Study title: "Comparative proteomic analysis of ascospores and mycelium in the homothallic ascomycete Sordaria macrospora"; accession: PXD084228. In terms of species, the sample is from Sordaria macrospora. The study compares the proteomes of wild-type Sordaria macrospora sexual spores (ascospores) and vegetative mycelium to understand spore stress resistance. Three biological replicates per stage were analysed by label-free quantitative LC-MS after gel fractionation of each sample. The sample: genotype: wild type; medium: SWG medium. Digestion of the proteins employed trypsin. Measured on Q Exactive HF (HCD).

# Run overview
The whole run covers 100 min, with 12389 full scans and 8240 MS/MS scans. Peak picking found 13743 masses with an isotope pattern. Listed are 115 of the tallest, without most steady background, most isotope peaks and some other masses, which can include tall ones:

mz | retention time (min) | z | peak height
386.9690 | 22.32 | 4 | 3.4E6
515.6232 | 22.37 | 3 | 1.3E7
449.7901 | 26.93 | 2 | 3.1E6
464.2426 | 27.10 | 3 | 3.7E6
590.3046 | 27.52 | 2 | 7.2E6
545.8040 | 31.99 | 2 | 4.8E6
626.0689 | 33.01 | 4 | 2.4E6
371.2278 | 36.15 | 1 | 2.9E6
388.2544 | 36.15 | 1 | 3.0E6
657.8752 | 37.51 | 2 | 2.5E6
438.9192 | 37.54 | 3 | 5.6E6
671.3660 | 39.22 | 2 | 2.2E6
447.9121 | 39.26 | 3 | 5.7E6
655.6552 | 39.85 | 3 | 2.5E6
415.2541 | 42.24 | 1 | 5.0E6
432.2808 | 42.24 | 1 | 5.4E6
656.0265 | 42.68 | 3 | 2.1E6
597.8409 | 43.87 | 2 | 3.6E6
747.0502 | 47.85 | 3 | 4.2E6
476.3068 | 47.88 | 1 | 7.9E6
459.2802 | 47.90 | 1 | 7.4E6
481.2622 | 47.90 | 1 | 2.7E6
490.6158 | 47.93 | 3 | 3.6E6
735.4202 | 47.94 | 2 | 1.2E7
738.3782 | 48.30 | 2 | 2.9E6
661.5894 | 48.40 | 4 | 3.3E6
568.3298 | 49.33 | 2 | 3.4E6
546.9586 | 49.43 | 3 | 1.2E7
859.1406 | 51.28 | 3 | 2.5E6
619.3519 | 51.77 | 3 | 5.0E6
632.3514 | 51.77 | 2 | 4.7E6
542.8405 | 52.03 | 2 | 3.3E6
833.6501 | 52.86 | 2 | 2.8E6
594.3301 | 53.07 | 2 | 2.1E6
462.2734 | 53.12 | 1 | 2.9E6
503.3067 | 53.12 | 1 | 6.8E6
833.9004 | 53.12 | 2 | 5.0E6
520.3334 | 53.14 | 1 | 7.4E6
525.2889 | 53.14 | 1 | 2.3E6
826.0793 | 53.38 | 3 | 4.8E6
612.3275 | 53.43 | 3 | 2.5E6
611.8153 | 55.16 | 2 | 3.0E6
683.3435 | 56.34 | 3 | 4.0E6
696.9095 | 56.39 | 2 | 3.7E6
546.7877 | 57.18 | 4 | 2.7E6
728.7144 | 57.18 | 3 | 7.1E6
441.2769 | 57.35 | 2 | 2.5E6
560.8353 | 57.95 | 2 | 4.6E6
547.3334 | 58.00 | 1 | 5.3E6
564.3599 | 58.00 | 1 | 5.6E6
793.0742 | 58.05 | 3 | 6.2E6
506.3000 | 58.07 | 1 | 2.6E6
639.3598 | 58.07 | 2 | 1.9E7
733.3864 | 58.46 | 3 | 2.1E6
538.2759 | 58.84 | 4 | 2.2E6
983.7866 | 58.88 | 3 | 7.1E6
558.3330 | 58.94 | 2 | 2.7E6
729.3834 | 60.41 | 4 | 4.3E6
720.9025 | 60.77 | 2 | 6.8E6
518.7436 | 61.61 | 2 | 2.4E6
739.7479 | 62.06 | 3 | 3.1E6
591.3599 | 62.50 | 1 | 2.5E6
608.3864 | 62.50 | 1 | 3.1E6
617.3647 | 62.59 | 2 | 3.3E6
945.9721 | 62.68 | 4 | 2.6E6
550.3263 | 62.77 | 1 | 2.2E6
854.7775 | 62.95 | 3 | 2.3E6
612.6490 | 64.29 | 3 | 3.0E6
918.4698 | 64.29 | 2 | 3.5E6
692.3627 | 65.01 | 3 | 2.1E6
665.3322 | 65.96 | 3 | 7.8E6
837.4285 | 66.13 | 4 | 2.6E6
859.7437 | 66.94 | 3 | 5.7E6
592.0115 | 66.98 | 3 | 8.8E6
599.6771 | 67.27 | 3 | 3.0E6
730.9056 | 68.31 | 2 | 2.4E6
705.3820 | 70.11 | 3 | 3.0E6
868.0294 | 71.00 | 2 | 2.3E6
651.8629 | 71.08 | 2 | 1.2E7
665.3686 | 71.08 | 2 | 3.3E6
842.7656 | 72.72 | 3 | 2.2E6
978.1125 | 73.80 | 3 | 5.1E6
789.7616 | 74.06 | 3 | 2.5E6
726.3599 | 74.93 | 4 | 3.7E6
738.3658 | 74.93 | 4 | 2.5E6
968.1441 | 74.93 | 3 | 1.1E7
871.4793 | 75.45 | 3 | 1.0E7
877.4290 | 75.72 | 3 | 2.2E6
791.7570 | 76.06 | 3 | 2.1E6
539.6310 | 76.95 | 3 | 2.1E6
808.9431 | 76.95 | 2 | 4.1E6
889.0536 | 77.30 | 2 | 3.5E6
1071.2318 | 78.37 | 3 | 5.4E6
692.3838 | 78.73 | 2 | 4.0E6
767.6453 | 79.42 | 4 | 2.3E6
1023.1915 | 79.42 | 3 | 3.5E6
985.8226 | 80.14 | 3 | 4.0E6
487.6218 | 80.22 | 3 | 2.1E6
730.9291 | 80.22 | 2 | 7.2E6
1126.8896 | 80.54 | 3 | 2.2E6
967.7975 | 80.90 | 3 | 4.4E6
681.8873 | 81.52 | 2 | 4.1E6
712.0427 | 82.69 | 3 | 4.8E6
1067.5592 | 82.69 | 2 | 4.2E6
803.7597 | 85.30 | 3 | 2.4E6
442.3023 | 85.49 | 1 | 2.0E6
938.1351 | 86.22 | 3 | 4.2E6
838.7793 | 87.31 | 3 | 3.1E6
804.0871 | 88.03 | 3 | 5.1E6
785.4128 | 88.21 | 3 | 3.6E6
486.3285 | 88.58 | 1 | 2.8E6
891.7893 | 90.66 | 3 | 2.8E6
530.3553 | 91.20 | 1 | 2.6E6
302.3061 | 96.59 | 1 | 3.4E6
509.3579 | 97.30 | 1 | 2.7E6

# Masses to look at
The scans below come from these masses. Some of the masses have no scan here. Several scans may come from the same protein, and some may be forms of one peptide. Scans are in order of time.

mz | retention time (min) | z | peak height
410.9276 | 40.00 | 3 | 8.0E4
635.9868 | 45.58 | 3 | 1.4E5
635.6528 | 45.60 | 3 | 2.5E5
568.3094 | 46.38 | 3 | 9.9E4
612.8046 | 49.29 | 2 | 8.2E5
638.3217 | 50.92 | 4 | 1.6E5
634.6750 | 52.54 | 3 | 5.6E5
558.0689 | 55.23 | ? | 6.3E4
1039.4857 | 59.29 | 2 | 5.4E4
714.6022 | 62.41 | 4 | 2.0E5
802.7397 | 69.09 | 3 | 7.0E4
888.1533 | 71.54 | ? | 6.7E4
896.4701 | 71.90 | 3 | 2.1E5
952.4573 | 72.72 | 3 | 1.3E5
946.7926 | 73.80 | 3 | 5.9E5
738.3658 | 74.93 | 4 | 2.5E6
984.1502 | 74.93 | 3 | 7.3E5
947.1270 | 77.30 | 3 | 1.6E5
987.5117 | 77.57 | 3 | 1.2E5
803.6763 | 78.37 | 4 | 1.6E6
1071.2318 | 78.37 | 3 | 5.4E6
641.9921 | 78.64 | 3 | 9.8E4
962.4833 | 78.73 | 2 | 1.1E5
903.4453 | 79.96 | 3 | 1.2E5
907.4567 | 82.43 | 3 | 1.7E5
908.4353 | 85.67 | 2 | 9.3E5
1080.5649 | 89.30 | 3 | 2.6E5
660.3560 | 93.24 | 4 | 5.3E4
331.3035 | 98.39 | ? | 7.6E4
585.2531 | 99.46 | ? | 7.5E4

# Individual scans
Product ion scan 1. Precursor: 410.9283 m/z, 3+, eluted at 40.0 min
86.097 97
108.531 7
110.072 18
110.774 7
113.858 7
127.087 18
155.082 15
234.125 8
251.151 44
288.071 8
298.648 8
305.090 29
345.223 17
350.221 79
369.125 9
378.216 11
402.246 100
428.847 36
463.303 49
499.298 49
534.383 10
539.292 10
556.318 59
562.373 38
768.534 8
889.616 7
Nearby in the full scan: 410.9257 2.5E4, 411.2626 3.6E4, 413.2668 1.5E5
Match: LHVLVIGPGLGR
Assignment confidence: firm, 99%
Source protein: ATP-dependent (S)-NAD(P)H-hydrate dehydratase (SMACR_05960, A0A8S8ZX70)
Annotation: y4 at 402.246 | Imm-L/I at 86.097 | b3 at 350.221 | y6 at 556.318 | y5 at 499.298 | b4 at 463.303 | b2 at 251.151 | b5 at 562.373 | Imm-H at 110.072 | int GP-CO at 127.087 | y3 at 345.223 | int GP at 155.082 | y6-NH3 at 539.292

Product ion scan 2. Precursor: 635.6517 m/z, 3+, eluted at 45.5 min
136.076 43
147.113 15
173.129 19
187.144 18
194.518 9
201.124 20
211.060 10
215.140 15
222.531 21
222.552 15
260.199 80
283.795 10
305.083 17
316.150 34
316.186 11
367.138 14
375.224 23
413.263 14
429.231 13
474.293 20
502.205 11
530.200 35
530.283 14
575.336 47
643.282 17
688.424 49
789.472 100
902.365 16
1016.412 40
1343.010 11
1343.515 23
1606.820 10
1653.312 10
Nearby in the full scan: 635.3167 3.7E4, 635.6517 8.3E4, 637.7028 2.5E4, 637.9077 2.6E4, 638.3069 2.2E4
Match: GGHDYLSDGNVTLTVDLK via the M+1 peak
Assignment confidence: firm, 98%
Source protein: ATP-dependent (S)-NAD(P)H-hydrate dehydratase (SMACR_05960, A0A8S8ZX70)
Annotation: y7 at 789.472 | y2 at 260.199 | y6 at 688.424 | y5 at 575.336 | Imm-Y at 136.076 | b10 at 1016.412 | b5 at 530.200 | int LSD at 316.150 | y3 at 375.224 | y4 at 474.293 | int LS at 201.124 | int LS-CO at 173.129 | int TL-CO at 187.144 | b6 at 643.282 | b9 at 902.365 | int TL at 215.140 | y1 at 147.113 | b4 at 367.138 | int TLT at 316.186 | a5 at 502.205

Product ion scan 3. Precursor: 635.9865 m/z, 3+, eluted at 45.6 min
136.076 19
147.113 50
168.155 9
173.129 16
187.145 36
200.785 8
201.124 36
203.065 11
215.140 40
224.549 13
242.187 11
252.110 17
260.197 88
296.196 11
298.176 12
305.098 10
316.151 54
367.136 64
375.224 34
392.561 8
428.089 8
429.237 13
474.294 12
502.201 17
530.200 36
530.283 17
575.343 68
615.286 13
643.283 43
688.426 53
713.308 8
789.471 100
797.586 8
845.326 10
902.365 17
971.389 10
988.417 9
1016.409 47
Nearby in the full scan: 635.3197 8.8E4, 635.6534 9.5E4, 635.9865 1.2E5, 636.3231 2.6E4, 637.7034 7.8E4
Match: GGHDYLSDGNVTLTVDLK via the M+2 peak
Assignment confidence: firm, 99%
Source protein: ATP-dependent (S)-NAD(P)H-hydrate dehydratase (SMACR_05960, A0A8S8ZX70)
Annotation: y7 at 789.471 | y2 at 260.197 | y5 at 575.343 | b4 at 367.136 | int LSD at 316.151 | y6 at 688.426 | y1 at 147.113 | b10 at 1016.409 | b6 at 643.283 | int TL at 215.140 | int TL-CO at 187.145 | int LS at 201.124 | b5 at 530.200 | y3 at 375.224 | Imm-Y at 136.076 | a5 at 502.201 | b9 at 902.365 | b3 at 252.110 | int LS-CO at 173.129 | int LTVD at 429.237 | a6 at 615.286 | y4 at 474.294 | y2-H2O at 242.187 | int SD at 203.065 | a10 at 988.417

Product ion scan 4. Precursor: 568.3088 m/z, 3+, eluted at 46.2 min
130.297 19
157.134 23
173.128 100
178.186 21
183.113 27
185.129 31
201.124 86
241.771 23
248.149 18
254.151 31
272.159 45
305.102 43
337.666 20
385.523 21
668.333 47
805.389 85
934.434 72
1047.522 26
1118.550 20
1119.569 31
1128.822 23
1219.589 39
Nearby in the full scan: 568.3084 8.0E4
Match: LSLAVTALEHTSSFAR
Assignment confidence: good, 90%
Source protein: Citrate synthase (SMACR_02401, A0A8S8ZFM5)
Annotation: a2 at 173.128 | b2 at 201.124 | y7 at 805.389 | y8 at 934.434 | y6 at 668.333 | int SLA at 272.159 | y11 at 1219.589 | int SLA-H2O at 254.151 | int LA at 185.129 | b2-H2O at 183.113 | y9 at 1047.522 | int LA-CO at 157.134 | y10 at 1118.550

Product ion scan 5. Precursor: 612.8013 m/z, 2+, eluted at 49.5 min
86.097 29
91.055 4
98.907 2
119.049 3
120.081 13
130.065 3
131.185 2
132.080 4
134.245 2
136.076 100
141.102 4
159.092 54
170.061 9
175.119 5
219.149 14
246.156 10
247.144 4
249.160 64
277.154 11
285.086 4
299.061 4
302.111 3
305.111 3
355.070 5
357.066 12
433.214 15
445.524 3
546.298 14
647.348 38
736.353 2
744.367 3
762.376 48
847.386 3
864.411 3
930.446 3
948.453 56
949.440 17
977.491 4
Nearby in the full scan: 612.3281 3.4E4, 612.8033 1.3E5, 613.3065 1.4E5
Match: YLWDTLNSGR
Assignment confidence: good, 90%
Source protein: Citrate synthase (SMACR_02401, A0A8S8ZFM5)
Annotation: Imm-Y at 136.076 | a2 at 249.160 | y8 at 948.453 | Imm-W at 159.092 | y7 at 762.376 | y6 at 647.348 | Imm-L/I at 86.097 | y4 at 433.214 | y5 at 546.298 | b2 at 277.154 | y1 at 175.119 | int WD at 302.111 | y7-H2O at 744.367 | y8-H2O at 930.446

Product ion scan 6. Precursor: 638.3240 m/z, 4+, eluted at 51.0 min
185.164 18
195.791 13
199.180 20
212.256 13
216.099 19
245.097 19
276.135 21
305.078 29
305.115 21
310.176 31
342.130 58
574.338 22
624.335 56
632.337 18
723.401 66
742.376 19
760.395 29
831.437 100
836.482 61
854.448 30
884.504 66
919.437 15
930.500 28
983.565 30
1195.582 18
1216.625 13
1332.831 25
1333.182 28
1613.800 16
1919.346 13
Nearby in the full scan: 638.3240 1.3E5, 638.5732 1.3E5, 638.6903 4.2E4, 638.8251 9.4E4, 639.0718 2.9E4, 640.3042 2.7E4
Match: KFAQEHLPEDPM[+15.9949]FQLVSQVYK
Assignment confidence: good, 90%
Source protein: Citrate synthase (SMACR_02401, A0A8S8ZFM5)
Annotation: y6 at 723.401 | y7 at 836.482 | int PED at 342.130 | y5 at 624.335 | y2 at 310.176 | b7 at 854.448 | b10 at 1195.582

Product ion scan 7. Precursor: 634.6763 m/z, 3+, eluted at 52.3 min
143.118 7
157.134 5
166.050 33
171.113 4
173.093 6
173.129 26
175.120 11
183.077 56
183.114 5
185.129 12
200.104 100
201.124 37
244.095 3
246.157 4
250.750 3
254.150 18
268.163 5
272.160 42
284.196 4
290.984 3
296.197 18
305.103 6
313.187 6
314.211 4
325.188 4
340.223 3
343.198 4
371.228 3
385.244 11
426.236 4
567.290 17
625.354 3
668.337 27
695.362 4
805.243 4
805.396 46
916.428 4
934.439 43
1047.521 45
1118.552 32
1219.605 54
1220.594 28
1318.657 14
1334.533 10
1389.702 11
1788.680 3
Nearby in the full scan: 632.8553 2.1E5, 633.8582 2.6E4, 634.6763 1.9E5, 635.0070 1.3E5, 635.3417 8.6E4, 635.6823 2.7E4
Compared with scan 4, the neutral mass is about 199.10 Da heavier. Shared peaks include scan 4's y6, y7, y8, y9, y10 and y11.
Match: AQLSLAVTALEHTSSFAR
Assignment confidence: firm, 99%
Source protein: Citrate synthase (SMACR_02401, A0A8S8ZFM5)
Annotation: b2 at 200.104 | b2-NH3 at 183.077 | y11 at 1219.605 | y7 at 805.396 | y9 at 1047.521 | y8 at 934.439 | int SLA at 272.160 | int LS at 201.124 | y10 at 1118.552 | y6 at 668.337 | int LS-CO at 173.129 | int SLA-H2O at 254.150 | y5 at 567.290 | int LA at 185.129 | int LSLA at 385.244 | y1 at 175.120 | y13 at 1389.702 | int AV-CO at 143.118 | int TA at 173.093 | b3 at 313.187 | int LA-CO at 157.134 | int LS-H2O at 183.114 | y2 at 246.157 | int AV at 171.113 | int AVTA at 343.198 | y13++ at 695.362 | y8-H2O at 916.428 | int LAV at 284.196 | int SLAV at 371.228

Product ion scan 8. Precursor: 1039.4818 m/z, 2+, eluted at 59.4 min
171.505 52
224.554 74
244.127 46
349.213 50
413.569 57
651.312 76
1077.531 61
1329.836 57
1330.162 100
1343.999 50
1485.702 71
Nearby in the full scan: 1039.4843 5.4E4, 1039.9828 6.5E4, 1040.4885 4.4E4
Match: DKDYAFNFANQLGFGENK
Assignment confidence: tentative, 60%
Other contenders: something else (tentative, 40%)
Source protein: Citrate synthase (SMACR_02401, A0A8S8ZFM5), if the peptide is right
Annotation: y6 at 651.312 | y13 at 1485.702 | y10 at 1077.531 | b2 at 244.127

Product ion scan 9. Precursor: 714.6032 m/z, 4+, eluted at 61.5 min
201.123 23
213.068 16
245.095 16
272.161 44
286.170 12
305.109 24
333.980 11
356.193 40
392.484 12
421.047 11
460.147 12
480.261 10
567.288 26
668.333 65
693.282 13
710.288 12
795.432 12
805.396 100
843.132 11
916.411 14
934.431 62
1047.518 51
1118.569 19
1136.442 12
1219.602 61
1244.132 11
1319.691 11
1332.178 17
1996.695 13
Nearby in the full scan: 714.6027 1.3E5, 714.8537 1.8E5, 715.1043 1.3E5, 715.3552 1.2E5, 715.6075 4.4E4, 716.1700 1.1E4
Relative to scan 7, this peptide measures about 953.38 Da heavier. The peaks in common include that scan's y5, y6, y7, y8, y9, y10 and y11.
Match: C[+57.0215]PSDLHPM[+15.9949]AQLSLAVTALEHTSSFAR
Assignment confidence: good, 90%
Source protein: Citrate synthase (SMACR_02401, A0A8S8ZFM5)
Annotation: y7 at 805.396 | y6 at 668.333 | y8 at 934.431 | y11 at 1219.602 | y9 at 1047.518 | int SLA at 272.161 | y5 at 567.288 | int LS at 201.123 | y10 at 1118.569 | int PM[+15.9949] at 245.095 | y8-H2O at 916.411 | b4 at 460.147 | b6 at 710.288 | b10-NH3 at 1136.442 | y4 at 480.261

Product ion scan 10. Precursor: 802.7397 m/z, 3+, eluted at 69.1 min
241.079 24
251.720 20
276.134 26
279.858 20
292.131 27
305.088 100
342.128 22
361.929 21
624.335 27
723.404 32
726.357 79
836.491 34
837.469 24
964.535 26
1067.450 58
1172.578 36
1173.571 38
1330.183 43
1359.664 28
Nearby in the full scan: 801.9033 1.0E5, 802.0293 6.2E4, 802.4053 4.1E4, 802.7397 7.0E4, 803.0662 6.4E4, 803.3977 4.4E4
Relative to scan 6, this peptide measures about 144.07 Da lighter. Shared peaks include scan 6's y5, y6 and y7.
Match: FAQEHLPEDPMFQLVSQVYK
Assignment confidence: good, 90%
Source protein: Citrate synthase (SMACR_02401, A0A8S8ZFM5)
Annotation: b6 at 726.357 | y7 at 836.491 | y6 at 723.404 | y5 at 624.335 | int PED at 342.128

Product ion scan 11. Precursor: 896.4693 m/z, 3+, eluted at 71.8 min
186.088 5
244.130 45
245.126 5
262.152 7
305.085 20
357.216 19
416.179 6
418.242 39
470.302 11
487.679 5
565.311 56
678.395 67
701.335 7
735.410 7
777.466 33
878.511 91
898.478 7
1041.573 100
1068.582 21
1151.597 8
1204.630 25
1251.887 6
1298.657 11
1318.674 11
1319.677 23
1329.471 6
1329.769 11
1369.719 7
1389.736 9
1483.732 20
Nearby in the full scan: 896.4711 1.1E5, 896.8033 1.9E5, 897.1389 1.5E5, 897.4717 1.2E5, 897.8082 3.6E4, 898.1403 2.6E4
Match: SGVLLQHYGLTEANYYTVLFGVSR
Assignment confidence: firm, 99%
Source protein: Citrate synthase (SMACR_02401, A0A8S8ZFM5)
Annotation: y9 at 1041.573 | y8 at 878.511 | y6 at 678.395 | y5 at 565.311 | b3 at 244.130 | y4 at 418.242 | y7 at 777.466 | y10 at 1204.630 | b10 at 1068.582 | b14 at 1483.732 | b4 at 357.216 | b5 at 470.302 | b12 at 1298.657 | y11 at 1318.674 | y12 at 1389.736 | y2 at 262.152 | b8 at 898.478 | b7 at 735.410 | b13 at 1369.719 | int TEAN at 416.179 | y2-NH3 at 245.126 | int AN at 186.088

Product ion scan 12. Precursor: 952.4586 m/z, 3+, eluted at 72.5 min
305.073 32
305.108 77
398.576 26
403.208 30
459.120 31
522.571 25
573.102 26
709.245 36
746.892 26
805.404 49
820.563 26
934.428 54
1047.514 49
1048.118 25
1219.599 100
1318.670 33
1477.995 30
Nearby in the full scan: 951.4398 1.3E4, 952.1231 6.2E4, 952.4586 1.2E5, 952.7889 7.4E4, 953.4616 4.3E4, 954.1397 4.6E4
Same neutral mass as scan 9, in a different charge state, but 11 min later. The peaks in common include scan 9's y7, y8, y9 and y11.
Match: C[+57.0215]PSDLHPM[+15.9949]AQLSLAVTALEHTSSFAR
Assignment confidence: tentative, 60%
Other contenders: something else (tentative, 40%)
Source protein: Citrate synthase (SMACR_02401, A0A8S8ZFM5), if the peptide is right
Annotation: y11 at 1219.599 | y8 at 934.428 | y9 at 1047.514 | y7 at 805.404 | y12 at 1318.670 | y7++ at 403.208

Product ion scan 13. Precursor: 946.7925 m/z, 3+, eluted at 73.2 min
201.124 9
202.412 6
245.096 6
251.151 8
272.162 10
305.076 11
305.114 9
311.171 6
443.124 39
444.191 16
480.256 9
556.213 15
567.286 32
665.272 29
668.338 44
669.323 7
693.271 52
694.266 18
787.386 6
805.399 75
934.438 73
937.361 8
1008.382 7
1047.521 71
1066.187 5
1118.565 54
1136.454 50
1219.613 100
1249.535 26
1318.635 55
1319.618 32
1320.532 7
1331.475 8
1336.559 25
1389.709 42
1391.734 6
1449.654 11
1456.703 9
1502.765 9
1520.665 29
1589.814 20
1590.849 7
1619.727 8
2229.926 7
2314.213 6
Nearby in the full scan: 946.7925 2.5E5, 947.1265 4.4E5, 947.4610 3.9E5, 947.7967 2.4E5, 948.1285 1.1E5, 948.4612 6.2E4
Relative to scan 9, the neutral mass is about 17.03 Da lighter. The peaks in common include that scan's y4, y5, y6, y7, y8, y9, y10 and y11. Moved by the same mass: that scan's b4 to 443.124, b6 to 693.271.
Match: C[+39.9949]PSDLHPM[+15.9949]AQLSLAVTALEHTSSFAR
Assignment confidence: fair, 70%
Other contenders: something else (speculative, 30%)
Source protein: Citrate synthase (SMACR_02401, A0A8S8ZFM5), if the peptide is right
Annotation: y11 at 1219.613 | y7 at 805.399 | y8 at 934.438 | y9 at 1047.521 | y10 at 1118.565 | b6 at 693.271 | b10 at 1136.454 | y6 at 668.338 | y13 at 1389.709 | b4 at 443.124 | y5 at 567.286 | a6 at 665.272 | b14 at 1520.665 | b11 at 1249.535 | b12 at 1336.559 | y15 at 1589.814 | int PM[+15.9949]AQ at 444.191 | b5 at 556.213 | b13 at 1449.654 | int SLA at 272.162 | int LS at 201.124 | y4 at 480.256 | b8 at 937.361 | int LH at 251.151 | b15 at 1619.727 | b9 at 1008.382 | y7-H2O at 787.386 | int PM[+15.9949] at 245.096

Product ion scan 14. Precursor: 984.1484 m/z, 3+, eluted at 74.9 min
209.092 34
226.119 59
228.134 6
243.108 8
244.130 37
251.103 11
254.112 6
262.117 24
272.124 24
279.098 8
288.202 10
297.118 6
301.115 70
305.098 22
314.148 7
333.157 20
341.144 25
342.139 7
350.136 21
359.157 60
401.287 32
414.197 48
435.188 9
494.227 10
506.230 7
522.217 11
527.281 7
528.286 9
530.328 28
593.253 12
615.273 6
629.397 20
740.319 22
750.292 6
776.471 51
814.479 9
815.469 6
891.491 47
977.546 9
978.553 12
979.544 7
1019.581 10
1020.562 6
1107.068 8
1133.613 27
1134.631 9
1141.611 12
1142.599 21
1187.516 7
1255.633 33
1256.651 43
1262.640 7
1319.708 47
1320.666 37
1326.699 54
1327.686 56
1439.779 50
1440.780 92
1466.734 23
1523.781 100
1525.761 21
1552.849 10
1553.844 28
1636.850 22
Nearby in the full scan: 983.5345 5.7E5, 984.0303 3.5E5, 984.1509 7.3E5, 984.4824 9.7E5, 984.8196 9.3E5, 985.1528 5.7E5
Match: DKDYAFNFANQLGFGENKDFVELLR
Assignment confidence: firm, 99%
Source protein: Citrate synthase (SMACR_02401, A0A8S8ZFM5)
Annotation: y13 at 1523.781 | b3 at 359.157 | b2-H2O at 226.119 | y6 at 776.471 | y7 at 891.491 | y11 at 1319.708 | b2 at 244.130 | y3 at 401.287 | y4 at 530.328 | y9 at 1133.613 | b3-H2O at 341.144 | int GFG at 262.117 | b6 at 740.319 | y14 at 1636.850 | int DYA at 350.136 | int AFN at 333.157 | y5 at 629.397 | b5 at 593.253 | b4 at 522.217 | y8 at 1019.581 | y2 at 288.202
Apparently also in the isolation window: NADLILANYYANEVLLR/2 at m/z 983.03, with b3 at 301.115 | b4 at 414.197 | b5 at 527.281 | y7 at 814.479

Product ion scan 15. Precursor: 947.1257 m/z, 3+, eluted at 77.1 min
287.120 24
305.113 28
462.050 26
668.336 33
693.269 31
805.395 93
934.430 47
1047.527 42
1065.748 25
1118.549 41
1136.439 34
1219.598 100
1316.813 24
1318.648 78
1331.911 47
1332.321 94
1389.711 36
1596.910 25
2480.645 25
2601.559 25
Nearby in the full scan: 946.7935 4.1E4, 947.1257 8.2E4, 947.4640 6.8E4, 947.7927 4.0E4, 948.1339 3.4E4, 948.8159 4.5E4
Relative to scan 9, this peptide measures about 16.03 Da lighter. Shared peaks include that scan's y6, y7, y8, y9, y10 and y11.
Match: C[+57.0215]PSDLHPMAQLSLAVTALEHTSSFAR
Assignment confidence: good, 90%
Source protein: Citrate synthase (SMACR_02401, A0A8S8ZFM5)
Annotation: y11 at 1219.598 | y7 at 805.395 | y8 at 934.430 | y9 at 1047.527 | y10 at 1118.549 | y13 at 1389.711 | y6 at 668.336

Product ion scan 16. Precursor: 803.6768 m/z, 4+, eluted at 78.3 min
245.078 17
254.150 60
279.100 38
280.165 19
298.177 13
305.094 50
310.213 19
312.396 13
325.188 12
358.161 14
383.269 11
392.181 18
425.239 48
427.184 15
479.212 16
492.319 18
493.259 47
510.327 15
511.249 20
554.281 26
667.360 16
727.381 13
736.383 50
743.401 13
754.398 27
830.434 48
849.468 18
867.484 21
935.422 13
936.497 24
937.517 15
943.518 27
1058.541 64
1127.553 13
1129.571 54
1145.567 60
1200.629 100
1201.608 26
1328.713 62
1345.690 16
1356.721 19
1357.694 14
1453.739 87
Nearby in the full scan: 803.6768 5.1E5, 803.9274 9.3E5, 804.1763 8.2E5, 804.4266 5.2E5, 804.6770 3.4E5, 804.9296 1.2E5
Match: LSPLVDELSLYDVVNTPGVAADLSHISSTAK
Assignment confidence: good, 90%
Source protein: Malate dehydrogenase (SMACR_07106, A0A8S8ZPP0)
Annotation: y12 at 1200.629 | y15 at 1453.739 | y10 at 1058.541 | int PGV at 254.150 | y11 at 1129.571 | b7-H2O at 736.383 | y8 at 830.434 | int PLVD at 425.239 | y5 at 493.259 | y9 at 943.518 | b7 at 754.398 | int PLVDE at 554.281 | b9-H2O at 936.497 | b8 at 867.484 | int PGVAAD at 511.249 | y14 at 1356.721 | int PLV at 310.213 | b3-H2O at 280.165 | b8-H2O at 849.468 | int LYD at 392.181 | b5-H2O at 492.319 | int DE at 245.078 | b12 at 1345.690 | int PLVDEL at 667.360 | int SLYD at 479.212 | b5 at 510.327 | int DEL at 358.161 | b3 at 298.177 | y15++ at 727.381 | y7 at 743.401 | int PGVA at 325.188

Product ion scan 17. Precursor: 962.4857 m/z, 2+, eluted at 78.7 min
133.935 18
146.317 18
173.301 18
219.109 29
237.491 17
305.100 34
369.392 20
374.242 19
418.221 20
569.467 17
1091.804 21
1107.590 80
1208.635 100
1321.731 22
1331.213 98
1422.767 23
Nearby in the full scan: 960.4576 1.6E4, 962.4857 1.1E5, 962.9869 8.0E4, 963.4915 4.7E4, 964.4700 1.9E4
Match: SGGQGDTLTGSIATFLGWR
Assignment confidence: good, 90%
Source protein: ATP-dependent (S)-NAD(P)H-hydrate dehydratase (SMACR_05960, A0A8S8ZX70)
Annotation: y11 at 1208.635 | y10 at 1107.590 | y13 at 1422.767 | y12 at 1321.731 | y3 at 418.221

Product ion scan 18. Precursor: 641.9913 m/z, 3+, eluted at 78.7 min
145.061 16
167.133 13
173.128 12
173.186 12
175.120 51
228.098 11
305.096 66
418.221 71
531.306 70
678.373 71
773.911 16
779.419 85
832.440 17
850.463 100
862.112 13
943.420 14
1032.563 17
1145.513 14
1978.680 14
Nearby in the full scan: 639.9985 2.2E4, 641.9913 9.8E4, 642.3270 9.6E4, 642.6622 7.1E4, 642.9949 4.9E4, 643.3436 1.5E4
Match: SGGQGDTLTGSIATFLGWR
Assignment confidence: good, 90%
Source protein: ATP-dependent (S)-NAD(P)H-hydrate dehydratase (SMACR_05960, A0A8S8ZX70)
Annotation: y7 at 850.463 | y6 at 779.419 | y3 at 418.221 | y5 at 678.373 | y4 at 531.306 | y1 at 175.120 | y9-H2O at 1032.563 | b2 at 145.061 | b11-H2O at 943.420

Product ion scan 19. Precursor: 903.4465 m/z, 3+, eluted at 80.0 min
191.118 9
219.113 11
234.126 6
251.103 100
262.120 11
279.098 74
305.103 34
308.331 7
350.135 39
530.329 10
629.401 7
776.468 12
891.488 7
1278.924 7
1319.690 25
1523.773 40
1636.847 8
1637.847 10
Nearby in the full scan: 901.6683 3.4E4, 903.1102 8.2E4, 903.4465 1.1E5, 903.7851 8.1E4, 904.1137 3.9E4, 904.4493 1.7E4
Match: DYAFNFANQLGFGENKDFVELLR via the M+1 peak
Assignment confidence: fair, 80%
Other contenders: something else (speculative, 20%)
Source protein: Citrate synthase (SMACR_02401, A0A8S8ZFM5), if the peptide is right
Annotation: a2 at 251.103 | b2 at 279.098 | y13 at 1523.773 | b3 at 350.135 | y11 at 1319.690 | y6 at 776.468 | int AF at 219.113 | int FN at 262.120 | y4 at 530.329 | y14 isotope at 1637.847 | int AF-CO at 191.118 | y14 at 1636.847 | y5 at 629.401 | y7 at 891.488 | int FN-CO at 234.126

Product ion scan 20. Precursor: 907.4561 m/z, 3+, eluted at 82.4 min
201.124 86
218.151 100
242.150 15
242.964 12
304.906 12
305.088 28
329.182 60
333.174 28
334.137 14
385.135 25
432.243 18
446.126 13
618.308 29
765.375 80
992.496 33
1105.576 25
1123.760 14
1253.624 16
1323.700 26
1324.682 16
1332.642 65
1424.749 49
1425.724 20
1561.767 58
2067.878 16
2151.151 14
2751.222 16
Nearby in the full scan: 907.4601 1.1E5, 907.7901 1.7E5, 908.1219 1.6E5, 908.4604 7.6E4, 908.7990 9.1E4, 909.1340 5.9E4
Match: SLQASDLTDEVHTAFLNLFGEVDAK
Assignment confidence: good, 90%
Source protein: ATP-dependent (S)-NAD(P)H-hydrate dehydratase (SMACR_05960, A0A8S8ZX70)
Annotation: y2 at 218.151 | b2 at 201.124 | y7 at 765.375 | b3 at 329.182 | y13 at 1424.749 | y9 at 992.496 | y6 at 618.308 | y3 at 333.174 | y12 at 1323.700 | y10 at 1105.576 | y4 at 432.243 | int LQ at 242.150 | int FGE at 334.137

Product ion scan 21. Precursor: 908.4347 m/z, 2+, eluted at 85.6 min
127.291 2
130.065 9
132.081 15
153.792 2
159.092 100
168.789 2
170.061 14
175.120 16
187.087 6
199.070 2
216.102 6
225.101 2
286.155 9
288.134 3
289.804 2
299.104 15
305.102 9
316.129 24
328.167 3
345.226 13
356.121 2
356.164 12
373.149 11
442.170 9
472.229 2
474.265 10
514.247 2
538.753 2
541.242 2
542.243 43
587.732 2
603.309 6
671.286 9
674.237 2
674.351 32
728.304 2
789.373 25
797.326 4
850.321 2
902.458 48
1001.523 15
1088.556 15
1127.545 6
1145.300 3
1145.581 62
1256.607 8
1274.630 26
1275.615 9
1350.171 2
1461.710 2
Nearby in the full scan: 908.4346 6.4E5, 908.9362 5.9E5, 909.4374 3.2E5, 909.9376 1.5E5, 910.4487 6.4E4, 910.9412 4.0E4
Match: C[+39.9949]LVWEGSVLDAEEGIR
Assignment confidence: fair, 70%
Other contenders: something else (speculative, 30%)
Source protein: Citrate synthase (SMACR_02401, A0A8S8ZFM5), if the peptide is right
Annotation: Imm-W at 159.092 | y11 at 1145.581 | y8 at 902.458 | b4 at 542.243 | y6 at 674.351 | y12 at 1274.630 | y7 at 789.373 | int WE at 316.129 | y1 at 175.120 | y9 at 1001.523 | y10 at 1088.556 | y3 at 345.226 | b3 at 356.164 | int WEG at 373.149 | y4 at 474.265 | b5 at 671.286 | int VW at 286.155 | y12-H2O at 1256.607 | y5 at 603.309 | b7-H2O at 797.326 | int WE-CO at 288.134 | a3 at 328.167 | b6 at 728.304 | a4 at 514.247

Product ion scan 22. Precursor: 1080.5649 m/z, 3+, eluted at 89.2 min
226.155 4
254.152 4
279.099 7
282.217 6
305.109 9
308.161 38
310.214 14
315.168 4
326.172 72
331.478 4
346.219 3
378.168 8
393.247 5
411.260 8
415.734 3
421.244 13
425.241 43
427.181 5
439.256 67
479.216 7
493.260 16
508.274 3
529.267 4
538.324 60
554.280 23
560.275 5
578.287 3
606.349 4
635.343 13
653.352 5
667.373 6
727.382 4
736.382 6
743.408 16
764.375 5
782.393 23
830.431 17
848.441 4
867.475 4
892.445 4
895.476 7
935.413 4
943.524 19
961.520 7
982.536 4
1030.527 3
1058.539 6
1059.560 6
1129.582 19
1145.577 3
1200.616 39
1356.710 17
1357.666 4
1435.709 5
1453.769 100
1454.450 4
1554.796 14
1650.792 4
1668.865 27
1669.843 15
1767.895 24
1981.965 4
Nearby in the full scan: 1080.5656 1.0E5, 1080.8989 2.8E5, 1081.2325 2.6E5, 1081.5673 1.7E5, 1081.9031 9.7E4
Relative to scan 16, this peptide measures about 27.99 Da heavier. Shared peaks include scan 16's y8, y9, y10, y11, y12, y14, y15 and y15++. Shifted by that mass: that scan's b3 to 326.172, b5 to 538.324, b7 to 782.393, b8 to 895.476.
Match: [+27.9949]-LSPLVDELSLYDVVNTPGVAADLSHISSTAK
Assignment confidence: good, 90%
Source protein: Malate dehydrogenase (SMACR_07106, A0A8S8ZPP0)
Annotation: y15 at 1453.769 | b3 at 326.172 | b4 at 439.256 | b5 at 538.324 | int PLVD at 425.241 | y12 at 1200.616 | b3-H2O at 308.161 | y17 at 1668.865 | y18 at 1767.895 | int PLVDE at 554.280 | b7 at 782.393 | y9 at 943.524 | y11 at 1129.582 | y14 at 1356.710 | y8 at 830.431 | y5 at 493.260 | y7 at 743.408 | y16 at 1554.796 | int PLV at 310.214 | b6-H2O at 635.343 | b4-H2O at 421.244 | a4 at 411.260 | int YDV at 378.168 | int SLYD at 479.216 | int YD at 279.099 | b8 at 895.476 | y10 at 1058.539 | b7-H2O at 764.375 | b6 at 653.352 | int PGV at 254.152 | y6 at 606.349 | y15++ at 727.382 | int VNT at 315.168

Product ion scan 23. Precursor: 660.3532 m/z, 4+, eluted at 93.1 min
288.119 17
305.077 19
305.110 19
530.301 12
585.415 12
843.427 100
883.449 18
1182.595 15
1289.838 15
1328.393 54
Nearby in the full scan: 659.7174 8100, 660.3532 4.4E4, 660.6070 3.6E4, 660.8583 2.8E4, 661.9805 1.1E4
Match: EPLPEGLFWLLLTGEVPSEQQVR via the M+1 peak
Assignment confidence: tentative, 60%
Other contenders: something else (tentative, 40%)
Source protein: Citrate synthase (SMACR_02401, A0A8S8ZFM5), if the peptide is right
Annotation: y7 at 843.427 | b8 at 883.449 | int TGE at 288.119 | y4 at 530.301

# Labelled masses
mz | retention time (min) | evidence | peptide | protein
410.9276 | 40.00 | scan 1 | LHVLVIGPGLGR | ATP-dependent (S)-NAD(P)H-hydrate dehydratase (A0A8S8ZX70)
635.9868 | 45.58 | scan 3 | GGHDYLSDGNVTLTVDLK via the M+2 peak | ATP-dependent (S)-NAD(P)H-hydrate dehydratase (A0A8S8ZX70)
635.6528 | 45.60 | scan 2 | GGHDYLSDGNVTLTVDLK via the M+1 peak | ATP-dependent (S)-NAD(P)H-hydrate dehydratase (A0A8S8ZX70)
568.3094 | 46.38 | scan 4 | LSLAVTALEHTSSFAR | Citrate synthase (A0A8S8ZFM5)
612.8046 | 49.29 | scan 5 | YLWDTLNSGR | Citrate synthase (A0A8S8ZFM5)
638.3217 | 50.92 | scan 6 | KFAQEHLPEDPM[+15.9949]FQLVSQVYK | Citrate synthase (A0A8S8ZFM5)
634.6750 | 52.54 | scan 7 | AQLSLAVTALEHTSSFAR | Citrate synthase (A0A8S8ZFM5)
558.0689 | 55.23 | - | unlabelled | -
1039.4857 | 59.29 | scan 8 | DKDYAFNFANQLGFGENK (uncertain) | Citrate synthase (A0A8S8ZFM5), if the peptide is right
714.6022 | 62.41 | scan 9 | C[+57.0215]PSDLHPM[+15.9949]AQLSLAVTALEHTSSFAR | Citrate synthase (A0A8S8ZFM5)
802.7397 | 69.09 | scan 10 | FAQEHLPEDPMFQLVSQVYK | Citrate synthase (A0A8S8ZFM5)
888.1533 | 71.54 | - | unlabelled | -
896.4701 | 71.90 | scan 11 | SGVLLQHYGLTEANYYTVLFGVSR | Citrate synthase (A0A8S8ZFM5)
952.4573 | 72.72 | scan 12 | C[+57.0215]PSDLHPM[+15.9949]AQLSLAVTALEHTSSFAR (uncertain) | Citrate synthase (A0A8S8ZFM5), if the peptide is right
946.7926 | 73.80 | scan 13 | C[+39.9949]PSDLHPM[+15.9949]AQLSLAVTALEHTSSFAR (uncertain) | Citrate synthase (A0A8S8ZFM5), if the peptide is right
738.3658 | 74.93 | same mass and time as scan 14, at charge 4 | DKDYAFNFANQLGFGENKDFVELLR | Citrate synthase (A0A8S8ZFM5)
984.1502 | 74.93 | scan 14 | DKDYAFNFANQLGFGENKDFVELLR | Citrate synthase (A0A8S8ZFM5)
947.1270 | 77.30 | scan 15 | C[+57.0215]PSDLHPMAQLSLAVTALEHTSSFAR | Citrate synthase (A0A8S8ZFM5)
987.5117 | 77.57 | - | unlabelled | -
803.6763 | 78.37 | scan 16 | LSPLVDELSLYDVVNTPGVAADLSHISSTAK | Malate dehydrogenase (A0A8S8ZPP0)
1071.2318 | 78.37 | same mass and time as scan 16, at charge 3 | LSPLVDELSLYDVVNTPGVAADLSHISSTAK | Malate dehydrogenase (A0A8S8ZPP0)
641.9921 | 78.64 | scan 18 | SGGQGDTLTGSIATFLGWR | ATP-dependent (S)-NAD(P)H-hydrate dehydratase (A0A8S8ZX70)
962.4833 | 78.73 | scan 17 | SGGQGDTLTGSIATFLGWR | ATP-dependent (S)-NAD(P)H-hydrate dehydratase (A0A8S8ZX70)
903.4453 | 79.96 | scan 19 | DYAFNFANQLGFGENKDFVELLR via the M+1 peak (uncertain) | Citrate synthase (A0A8S8ZFM5), if the peptide is right
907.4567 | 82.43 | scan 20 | SLQASDLTDEVHTAFLNLFGEVDAK | ATP-dependent (S)-NAD(P)H-hydrate dehydratase (A0A8S8ZX70)
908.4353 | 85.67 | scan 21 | C[+39.9949]LVWEGSVLDAEEGIR (uncertain) | Citrate synthase (A0A8S8ZFM5), if the peptide is right
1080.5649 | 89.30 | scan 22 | [+27.9949]-LSPLVDELSLYDVVNTPGVAADLSHISSTAK | Malate dehydrogenase (A0A8S8ZPP0)
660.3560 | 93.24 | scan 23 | EPLPEGLFWLLLTGEVPSEQQVR via the M+1 peak (uncertain) | Citrate synthase (A0A8S8ZFM5), if the peptide is right
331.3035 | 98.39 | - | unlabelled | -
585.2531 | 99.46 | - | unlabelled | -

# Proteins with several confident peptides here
- Scans 1, 2, 3, 17, 18 and 20: 4 peptides of ATP-dependent (S)-NAD(P)H-hydrate dehydratase (SMACR_05960, A0A8S8ZX70). These scans cover residues 161-172, 268-285, 291-309 and 354-378 of its 379 residues.
- Scans 4, 5, 6, 7, 9, 10, 11, 14 and 15: 8 peptides of Citrate synthase (SMACR_02401, A0A8S8ZFM5). These scans cover residues 163-188, 237-261, 336-345, 367-387 and 410-433 of its 469 residues. Scans 8, 12, 13, 19, 21 and 23 may belong here too.